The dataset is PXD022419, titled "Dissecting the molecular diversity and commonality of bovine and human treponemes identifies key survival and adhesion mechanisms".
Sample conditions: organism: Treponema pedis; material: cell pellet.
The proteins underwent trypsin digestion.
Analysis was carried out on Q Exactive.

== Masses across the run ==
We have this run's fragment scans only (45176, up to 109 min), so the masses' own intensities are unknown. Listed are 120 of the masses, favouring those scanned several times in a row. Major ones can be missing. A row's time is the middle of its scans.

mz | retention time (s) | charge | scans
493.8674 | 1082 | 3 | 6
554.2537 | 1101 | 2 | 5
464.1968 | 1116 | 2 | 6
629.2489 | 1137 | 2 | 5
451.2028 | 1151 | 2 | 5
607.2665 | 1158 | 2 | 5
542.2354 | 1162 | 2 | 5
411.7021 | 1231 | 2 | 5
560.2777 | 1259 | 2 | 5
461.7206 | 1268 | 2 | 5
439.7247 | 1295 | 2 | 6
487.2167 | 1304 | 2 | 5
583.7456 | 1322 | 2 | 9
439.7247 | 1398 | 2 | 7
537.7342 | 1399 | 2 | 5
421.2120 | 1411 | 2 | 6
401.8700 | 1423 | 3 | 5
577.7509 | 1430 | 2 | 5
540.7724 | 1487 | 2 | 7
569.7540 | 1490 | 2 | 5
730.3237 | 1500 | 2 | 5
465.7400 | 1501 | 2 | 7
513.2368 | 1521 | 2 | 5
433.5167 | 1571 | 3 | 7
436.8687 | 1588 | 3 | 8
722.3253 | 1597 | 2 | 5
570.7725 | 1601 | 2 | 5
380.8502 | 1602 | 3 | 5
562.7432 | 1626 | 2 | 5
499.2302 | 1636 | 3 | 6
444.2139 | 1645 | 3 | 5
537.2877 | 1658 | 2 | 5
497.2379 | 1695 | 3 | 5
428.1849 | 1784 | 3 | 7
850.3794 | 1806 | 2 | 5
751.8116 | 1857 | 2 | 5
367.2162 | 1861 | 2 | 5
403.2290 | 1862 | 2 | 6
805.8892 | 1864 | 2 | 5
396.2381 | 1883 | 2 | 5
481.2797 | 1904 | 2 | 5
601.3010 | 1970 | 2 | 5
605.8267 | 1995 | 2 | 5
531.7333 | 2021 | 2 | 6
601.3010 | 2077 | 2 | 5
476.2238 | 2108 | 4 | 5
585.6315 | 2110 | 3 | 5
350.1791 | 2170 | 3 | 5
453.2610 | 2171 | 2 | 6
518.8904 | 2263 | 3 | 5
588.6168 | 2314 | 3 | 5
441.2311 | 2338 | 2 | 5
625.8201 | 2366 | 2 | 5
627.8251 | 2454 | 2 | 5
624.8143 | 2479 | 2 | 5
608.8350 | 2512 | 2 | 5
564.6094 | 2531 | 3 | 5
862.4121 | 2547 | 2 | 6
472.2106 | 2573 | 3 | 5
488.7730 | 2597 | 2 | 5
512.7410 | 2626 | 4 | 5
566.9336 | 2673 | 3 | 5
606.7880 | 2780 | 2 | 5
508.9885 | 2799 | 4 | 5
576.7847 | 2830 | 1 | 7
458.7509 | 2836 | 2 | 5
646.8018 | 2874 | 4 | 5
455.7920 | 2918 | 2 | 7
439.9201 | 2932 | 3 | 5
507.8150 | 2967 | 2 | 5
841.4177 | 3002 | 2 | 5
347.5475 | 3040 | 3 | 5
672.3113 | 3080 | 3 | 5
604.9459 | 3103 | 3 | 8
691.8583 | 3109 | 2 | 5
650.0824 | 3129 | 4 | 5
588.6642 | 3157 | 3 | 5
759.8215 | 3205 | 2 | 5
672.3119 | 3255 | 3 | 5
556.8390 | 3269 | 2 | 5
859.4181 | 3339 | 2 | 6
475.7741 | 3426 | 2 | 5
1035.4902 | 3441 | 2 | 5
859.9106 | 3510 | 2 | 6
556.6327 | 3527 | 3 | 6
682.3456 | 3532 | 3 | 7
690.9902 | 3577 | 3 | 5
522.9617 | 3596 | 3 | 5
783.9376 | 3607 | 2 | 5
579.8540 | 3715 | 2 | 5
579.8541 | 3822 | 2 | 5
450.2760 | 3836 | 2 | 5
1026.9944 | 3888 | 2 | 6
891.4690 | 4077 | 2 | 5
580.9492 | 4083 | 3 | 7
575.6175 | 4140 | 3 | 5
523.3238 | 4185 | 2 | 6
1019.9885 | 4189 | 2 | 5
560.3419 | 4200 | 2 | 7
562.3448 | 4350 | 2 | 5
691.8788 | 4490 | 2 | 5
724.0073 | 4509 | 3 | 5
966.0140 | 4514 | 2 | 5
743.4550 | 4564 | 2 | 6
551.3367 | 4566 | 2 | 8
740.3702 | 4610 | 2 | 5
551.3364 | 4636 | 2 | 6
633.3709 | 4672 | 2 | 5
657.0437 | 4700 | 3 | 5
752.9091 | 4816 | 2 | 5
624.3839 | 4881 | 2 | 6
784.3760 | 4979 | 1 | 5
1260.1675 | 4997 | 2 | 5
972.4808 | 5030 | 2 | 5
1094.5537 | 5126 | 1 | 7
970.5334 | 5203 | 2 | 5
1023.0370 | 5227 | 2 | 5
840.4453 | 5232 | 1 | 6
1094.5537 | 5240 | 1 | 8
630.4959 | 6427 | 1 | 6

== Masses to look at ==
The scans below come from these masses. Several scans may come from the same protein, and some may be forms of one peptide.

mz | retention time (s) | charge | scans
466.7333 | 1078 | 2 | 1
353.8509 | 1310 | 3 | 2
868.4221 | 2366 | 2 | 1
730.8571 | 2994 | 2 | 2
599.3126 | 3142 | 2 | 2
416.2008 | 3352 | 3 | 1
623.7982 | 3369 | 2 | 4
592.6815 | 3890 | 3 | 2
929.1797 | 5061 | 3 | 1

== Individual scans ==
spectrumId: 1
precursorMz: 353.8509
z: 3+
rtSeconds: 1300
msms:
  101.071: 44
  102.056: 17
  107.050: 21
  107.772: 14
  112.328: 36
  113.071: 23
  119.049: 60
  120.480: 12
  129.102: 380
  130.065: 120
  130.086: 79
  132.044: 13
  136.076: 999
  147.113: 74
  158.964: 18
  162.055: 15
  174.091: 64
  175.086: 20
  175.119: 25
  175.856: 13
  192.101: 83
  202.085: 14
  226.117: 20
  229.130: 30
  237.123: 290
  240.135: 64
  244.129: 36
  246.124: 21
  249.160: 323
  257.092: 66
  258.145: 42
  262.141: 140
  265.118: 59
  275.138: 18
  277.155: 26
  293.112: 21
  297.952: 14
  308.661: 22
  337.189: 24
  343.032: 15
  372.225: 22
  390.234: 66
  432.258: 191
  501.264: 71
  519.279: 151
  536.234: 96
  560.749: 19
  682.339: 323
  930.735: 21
Possible identities: {"TYIYEKDK": 0.99}
Protein: Filament protein A (cfpA, S6A2D1, Treponema pedis)
Fragment assignments: 102.06: imm(E), 129.10: y1-H2O, 130.09: y1-NH3, 136.08: imm(Y), 147.11: y1, 237.12: a2, 240.14: internal-EK-H2O, 244.13: y2-H2O, 249.16: internal-YI-CO, 258.15: internal-EK, 262.14: y2, 265.12: b2, 277.16: internal-YI, 293.11: internal-YE, 372.23: y3-H2O, 390.23: y3, 501.26: y4-H2O, 519.28: y4, 536.23: internal-YEKD, 682.34: y5

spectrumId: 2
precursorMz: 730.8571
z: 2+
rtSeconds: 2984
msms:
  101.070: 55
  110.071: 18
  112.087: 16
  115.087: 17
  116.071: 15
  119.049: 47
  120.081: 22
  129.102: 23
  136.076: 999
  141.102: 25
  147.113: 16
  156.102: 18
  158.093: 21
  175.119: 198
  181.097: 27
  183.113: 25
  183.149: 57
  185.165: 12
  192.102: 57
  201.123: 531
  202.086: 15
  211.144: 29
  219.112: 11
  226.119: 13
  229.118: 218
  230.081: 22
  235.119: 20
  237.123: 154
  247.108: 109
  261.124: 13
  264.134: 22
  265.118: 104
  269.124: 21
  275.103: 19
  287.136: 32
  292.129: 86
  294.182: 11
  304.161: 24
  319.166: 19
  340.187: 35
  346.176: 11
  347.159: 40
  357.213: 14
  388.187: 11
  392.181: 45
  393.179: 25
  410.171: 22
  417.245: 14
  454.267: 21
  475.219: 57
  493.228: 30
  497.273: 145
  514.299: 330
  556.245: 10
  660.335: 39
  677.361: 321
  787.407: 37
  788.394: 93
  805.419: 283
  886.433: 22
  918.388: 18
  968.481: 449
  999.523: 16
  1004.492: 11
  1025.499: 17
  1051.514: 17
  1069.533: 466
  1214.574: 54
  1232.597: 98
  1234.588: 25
Possible identities: {"DLYTYQYPIER": 0.99}
Protein: Filament protein A (cfpA, S6A2D1, Treponema pedis)
Fragment assignments: 101.07: imm(Q), 112.09: imm(R-NH3), 136.08: imm(Y), 158.09: y1-NH3, 175.12: y1, 183.15: internal-PI-CO, 201.12: a2, 211.14: internal-PI, 229.12: b2, 237.12: internal-YT-CO, 247.11: internal-YT-H2O, 261.12: internal-YP, 264.13: internal-YQ-CO, 265.12: internal-YT, 287.14: y2-NH3, 292.13: internal-YQ, 304.16: y2, 340.19: internal-PIE, 392.18: b3, 393.18: internal-TYQ, 417.25: y3, 475.22: b4-H2O, 493.23: b4, 497.27: y4-NH3, 514.30: y4, 660.34: y5-NH3, 677.36: y5, 787.41: y6-H2O, 788.39: y6-NH3, 805.42: y6, 968.48: y7, 1051.51: y8-H2O, 1069.53: y8, 1214.57: y9-H2O, 1232.60: y9

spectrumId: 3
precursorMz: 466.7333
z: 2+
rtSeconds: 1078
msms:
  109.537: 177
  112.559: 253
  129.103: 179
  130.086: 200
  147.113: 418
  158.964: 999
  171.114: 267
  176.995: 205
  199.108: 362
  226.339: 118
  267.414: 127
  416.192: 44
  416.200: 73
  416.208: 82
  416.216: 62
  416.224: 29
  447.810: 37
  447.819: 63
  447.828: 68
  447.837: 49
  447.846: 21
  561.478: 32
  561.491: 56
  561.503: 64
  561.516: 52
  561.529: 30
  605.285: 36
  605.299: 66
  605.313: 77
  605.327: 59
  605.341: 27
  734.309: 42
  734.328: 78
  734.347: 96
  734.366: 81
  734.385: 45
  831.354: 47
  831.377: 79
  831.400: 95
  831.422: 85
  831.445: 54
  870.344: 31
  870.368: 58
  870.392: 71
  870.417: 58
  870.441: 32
Possible identities: {"TPETEVEK": 0.95}
Protein: Filament protein A (cfpA, S6A2D1, Treponema pedis)
Fragment assignments: 129.10: y1-H2O, 130.09: y1-NH3, 147.11: y1, 171.11: a2, 199.11: b2, 416.21: y7++, 605.31: y5, 831.40: y7

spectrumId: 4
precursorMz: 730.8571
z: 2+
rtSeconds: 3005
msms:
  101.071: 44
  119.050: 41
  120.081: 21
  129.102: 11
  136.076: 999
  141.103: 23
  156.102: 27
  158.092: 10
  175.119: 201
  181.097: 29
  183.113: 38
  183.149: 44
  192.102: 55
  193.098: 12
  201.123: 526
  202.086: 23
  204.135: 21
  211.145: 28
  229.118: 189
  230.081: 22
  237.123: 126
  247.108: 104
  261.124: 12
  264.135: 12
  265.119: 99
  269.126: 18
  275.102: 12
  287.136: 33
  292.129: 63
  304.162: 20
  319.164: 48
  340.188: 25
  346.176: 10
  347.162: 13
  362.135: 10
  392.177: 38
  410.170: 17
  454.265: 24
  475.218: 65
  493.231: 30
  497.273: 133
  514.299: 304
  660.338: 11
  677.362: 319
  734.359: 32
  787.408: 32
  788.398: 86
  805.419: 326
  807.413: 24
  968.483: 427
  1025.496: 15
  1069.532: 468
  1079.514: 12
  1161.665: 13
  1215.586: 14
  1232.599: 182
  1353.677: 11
The same precursor as scan 2 and at about the same time. Recurring here: scan 2's y1, y2, y4, y5, y6, y7, y8 and y9.
Possible identities: {"DLYTYQYPIER": 0.99}
Protein: Filament protein A (cfpA, S6A2D1, Treponema pedis)
Fragment assignments: 101.07: imm(Q), 136.08: imm(Y), 158.09: y1-NH3, 175.12: y1, 183.15: internal-PI-CO, 201.12: a2, 211.15: internal-PI, 229.12: b2, 237.12: internal-YT-CO, 247.11: internal-YT-H2O, 261.12: internal-YP, 264.14: internal-YQ-CO, 265.12: internal-YT, 287.14: y2-NH3, 292.13: internal-YQ, 304.16: y2, 340.19: internal-PIE, 475.22: b4-H2O, 493.23: b4, 497.27: y4-NH3, 514.30: y4, 660.34: y5-NH3, 677.36: y5, 787.41: y6-H2O, 788.40: y6-NH3, 805.42: y6, 968.48: y7, 1069.53: y8, 1232.60: y9

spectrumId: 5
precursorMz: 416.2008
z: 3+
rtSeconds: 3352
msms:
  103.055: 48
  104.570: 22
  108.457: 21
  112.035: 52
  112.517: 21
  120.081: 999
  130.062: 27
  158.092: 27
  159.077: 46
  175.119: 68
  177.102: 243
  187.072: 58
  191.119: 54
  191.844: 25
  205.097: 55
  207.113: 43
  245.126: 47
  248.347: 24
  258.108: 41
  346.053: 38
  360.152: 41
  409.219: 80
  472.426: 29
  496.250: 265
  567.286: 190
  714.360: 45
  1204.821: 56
Possible identities: {"GFADAAFASFSR": 0.99}
Protein: Filament protein A (cfpA, S6A2D1, Treponema pedis)
Fragment assignments: 120.08: imm(F), 158.09: y1-NH3, 159.08: internal-AS, 175.12: y1, 177.10: a2, 187.07: internal-AD, 205.10: b2, 245.13: y2-NH3, 258.11: internal-ADA, 409.22: y3, 496.25: y4, 567.29: y5, 714.36: y6

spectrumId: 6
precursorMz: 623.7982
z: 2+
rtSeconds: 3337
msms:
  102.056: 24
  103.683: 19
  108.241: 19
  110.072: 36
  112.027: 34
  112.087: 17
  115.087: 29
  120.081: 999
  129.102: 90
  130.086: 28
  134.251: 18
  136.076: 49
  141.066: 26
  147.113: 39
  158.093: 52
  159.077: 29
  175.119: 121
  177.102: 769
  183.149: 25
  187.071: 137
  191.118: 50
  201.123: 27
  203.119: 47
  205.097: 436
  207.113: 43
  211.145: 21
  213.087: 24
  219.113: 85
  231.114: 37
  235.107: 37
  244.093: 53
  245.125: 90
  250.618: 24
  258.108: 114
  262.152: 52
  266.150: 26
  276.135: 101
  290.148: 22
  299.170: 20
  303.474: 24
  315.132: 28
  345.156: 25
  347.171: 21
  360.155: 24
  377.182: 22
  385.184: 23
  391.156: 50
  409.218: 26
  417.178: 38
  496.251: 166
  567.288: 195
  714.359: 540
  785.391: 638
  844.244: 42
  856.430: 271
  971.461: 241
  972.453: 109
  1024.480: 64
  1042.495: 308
Same neutral mass as scan 5, in a different charge state and at about the same time. Shared peaks include that scan's b2, y1, y3, y4, y5 and y6.
Possible identities: {"GFADAAFASFSR": 0.99}
Protein: Filament protein A (cfpA, S6A2D1, Treponema pedis)
Fragment assignments: 112.09: imm(R-NH3), 120.08: imm(F), 141.07: internal-AS-H2O, 158.09: y1-NH3, 159.08: internal-AS, 175.12: y1, 177.10: a2, 187.07: internal-AD, 191.12: internal-FA-CO, 205.10: b2, 207.11: internal-SF-CO, 219.11: internal-FA, 235.11: internal-SF, 245.13: y2-NH3, 258.11: internal-ADA, 262.15: y2, 276.14: b3, 290.15: internal-AAF, 377.18: internal-AFAS, 391.16: b4, 409.22: y3, 496.25: y4, 567.29: y5, 714.36: y6, 785.39: y7, 856.43: y8, 971.46: y9, 1024.48: y10-H2O, 1042.50: y10

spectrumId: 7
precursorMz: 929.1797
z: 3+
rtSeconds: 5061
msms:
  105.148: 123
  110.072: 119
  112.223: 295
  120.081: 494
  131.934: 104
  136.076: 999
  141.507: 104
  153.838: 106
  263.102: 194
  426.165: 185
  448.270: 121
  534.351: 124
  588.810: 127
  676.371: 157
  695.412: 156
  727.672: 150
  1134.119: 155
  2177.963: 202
Possible identities: {"FDYLINPFHLQPGLLLDLDITSIK": 0.30, "FDYLINPFHLQPGLLLDIDITSIK": 0.30}
The I/L forms fit the peaks equally well.
Protein: Filament protein A (cfpA, S6A2D1, Treponema pedis), if the peptide is right
Fragment assignments (best match): 110.07: imm(H), 120.08: imm(F), 136.08: imm(Y), 263.10: b2, 426.17: b3, 448.27: y4

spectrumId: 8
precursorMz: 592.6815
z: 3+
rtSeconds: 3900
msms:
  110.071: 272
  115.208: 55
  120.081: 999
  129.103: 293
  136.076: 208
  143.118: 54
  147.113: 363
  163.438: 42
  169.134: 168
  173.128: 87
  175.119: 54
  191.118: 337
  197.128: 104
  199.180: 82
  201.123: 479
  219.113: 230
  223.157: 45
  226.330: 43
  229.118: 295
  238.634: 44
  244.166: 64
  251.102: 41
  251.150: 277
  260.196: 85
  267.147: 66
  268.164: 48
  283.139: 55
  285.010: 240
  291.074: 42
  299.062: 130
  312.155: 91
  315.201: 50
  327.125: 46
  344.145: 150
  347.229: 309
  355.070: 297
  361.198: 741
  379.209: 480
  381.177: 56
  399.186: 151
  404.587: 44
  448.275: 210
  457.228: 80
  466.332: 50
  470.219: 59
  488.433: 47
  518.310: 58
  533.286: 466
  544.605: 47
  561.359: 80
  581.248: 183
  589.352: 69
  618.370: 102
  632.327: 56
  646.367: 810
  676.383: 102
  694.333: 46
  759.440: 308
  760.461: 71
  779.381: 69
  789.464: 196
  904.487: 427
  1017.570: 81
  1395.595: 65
Possible identities: {"HLQPGLLLDLDITSIK": 0.50, "HLQPGLLLDIDITSIK": 0.50}
The I/L forms fit the peaks equally well.
Protein: Filament protein A (cfpA, S6A2D1, Treponema pedis)
Fragment assignments (best match): 110.07: imm(H), 129.10: y1-H2O, 147.11: y1, 173.13: internal-SI-CO, 201.12: internal-SI, 223.16: a2, 229.12: internal-LD, 238.63: b4++, 251.15: b2, 260.20: y2, 267.15: b5++, 268.16: internal-PGL, 283.14: internal-QPG, 344.15: internal-DLD, 347.23: y3, 361.20: b3-H2O, 379.21: b3, 448.28: y4, 457.23: internal-LDLD, 533.29: b5, 561.36: y5, 618.37: a6, 646.37: b6, 676.38: y6, 759.44: b7, 789.46: y7, 904.49: y8, 1017.57: y9

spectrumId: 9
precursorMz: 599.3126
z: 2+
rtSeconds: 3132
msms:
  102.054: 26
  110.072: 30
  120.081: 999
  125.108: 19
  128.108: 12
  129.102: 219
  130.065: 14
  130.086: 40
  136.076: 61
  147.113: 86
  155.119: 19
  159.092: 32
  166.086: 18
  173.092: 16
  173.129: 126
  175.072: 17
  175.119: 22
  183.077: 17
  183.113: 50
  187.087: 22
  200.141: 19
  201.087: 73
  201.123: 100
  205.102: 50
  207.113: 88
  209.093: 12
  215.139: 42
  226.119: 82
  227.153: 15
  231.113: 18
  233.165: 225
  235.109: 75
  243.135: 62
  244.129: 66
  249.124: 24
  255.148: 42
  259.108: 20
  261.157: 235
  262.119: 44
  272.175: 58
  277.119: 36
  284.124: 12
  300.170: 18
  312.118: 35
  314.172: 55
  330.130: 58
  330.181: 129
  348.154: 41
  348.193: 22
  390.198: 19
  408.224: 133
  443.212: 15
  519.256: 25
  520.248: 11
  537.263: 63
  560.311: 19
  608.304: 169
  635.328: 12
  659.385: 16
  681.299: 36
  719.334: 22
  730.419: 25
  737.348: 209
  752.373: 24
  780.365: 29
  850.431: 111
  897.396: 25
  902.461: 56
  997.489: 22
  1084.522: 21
Possible identities: {"LSFLEAEFNK": 0.99}
Protein: Filament protein A (cfpA, S6A2D1, Treponema pedis)
Fragment assignments: 102.05: imm(E), 120.08: imm(F), 129.10: y1-H2O, 130.09: y1-NH3, 147.11: y1, 173.09: internal-EA-CO, 173.13: a2, 183.08: internal-EA-H2O, 183.11: b2-H2O, 201.09: internal-EA, 201.12: b2, 207.11: internal-SF-CO, 215.14: internal-LE-CO, 235.11: internal-SF, 243.14: internal-LE, 244.13: y2-NH3, 249.12: internal-EF-CO, 259.11: internal-EF-H2O, 261.16: y2, 262.12: internal-FN, 277.12: internal-EF, 312.12: internal-EAE-H2O, 314.17: internal-LEA, 330.13: internal-EAE, 330.18: b3-H2O, 348.15: internal-AEF, 348.19: b3, 408.22: y3, 443.21: internal-LEAE, 519.26: y4-H2O, 520.25: y4-NH3, 537.26: y4, 608.30: y5, 719.33: y6-H2O, 737.35: y6, 850.43: y7, 997.49: y8, 1084.52: y9

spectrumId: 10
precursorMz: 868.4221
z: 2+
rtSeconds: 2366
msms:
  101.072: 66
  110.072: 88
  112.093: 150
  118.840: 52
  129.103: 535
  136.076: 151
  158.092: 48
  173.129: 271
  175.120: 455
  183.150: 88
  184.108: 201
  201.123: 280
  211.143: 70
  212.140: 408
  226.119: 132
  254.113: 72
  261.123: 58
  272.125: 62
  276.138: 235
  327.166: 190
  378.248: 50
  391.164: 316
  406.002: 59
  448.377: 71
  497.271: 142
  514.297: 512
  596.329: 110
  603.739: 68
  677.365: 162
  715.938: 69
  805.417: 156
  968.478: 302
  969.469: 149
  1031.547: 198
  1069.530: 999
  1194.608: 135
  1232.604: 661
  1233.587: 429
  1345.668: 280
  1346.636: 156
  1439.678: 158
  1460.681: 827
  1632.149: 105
Relative to scan 2, this peptide measures about 275.13 Da heavier. The peaks in common include scan 2's y1, y4, y5, y6, y7, y8 and y9.
Possible identities: {"M[Oxidation]KDLYTYQYPIER": 0.99}
Protein: Filament protein A (cfpA, S6A2D1, Treponema pedis)
Fragment assignments: 101.07: imm(Q), 136.08: imm(Y), 158.09: y1-NH3, 175.12: y1, 183.15: internal-PI-CO, 211.14: internal-PI, 212.14: b2-CH4SO, 261.12: internal-YP, 276.14: b2, 327.17: b3-CH4SO, 391.16: b3, 497.27: y4-NH3, 514.30: y4, 677.37: y5, 805.42: y6, 968.48: y7, 1069.53: y8, 1232.60: y9, 1345.67: y10, 1460.68: y11

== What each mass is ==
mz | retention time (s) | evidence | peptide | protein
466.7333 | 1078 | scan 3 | TPETEVEK | cfpA
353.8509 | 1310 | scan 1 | TYIYEKDK | cfpA
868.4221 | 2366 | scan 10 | M[Oxidation]KDLYTYQYPIER | cfpA
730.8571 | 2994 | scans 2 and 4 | DLYTYQYPIER | cfpA
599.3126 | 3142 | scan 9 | LSFLEAEFNK | cfpA
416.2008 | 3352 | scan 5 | GFADAAFASFSR | cfpA
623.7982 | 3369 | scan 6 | GFADAAFASFSR | cfpA
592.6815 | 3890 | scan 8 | HLQPGLLLDLDITSIK (I or L uncertain) | cfpA
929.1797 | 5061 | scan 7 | FDYLINPFHLQPGLLLDLDITSIK (only a guess) | cfpA, if the peptide is right

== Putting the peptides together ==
- Scans 1, 2, 3, 4, 5, 6, 8, 9 and 10: 7 peptides of Filament protein A (cfpA, S6A2D1, Treponema pedis). These scans cover residues 388-395, 399-406, 418-430, 437-446, 455-470 and 493-504 of its 593 residues. Scan 7 may belong here too.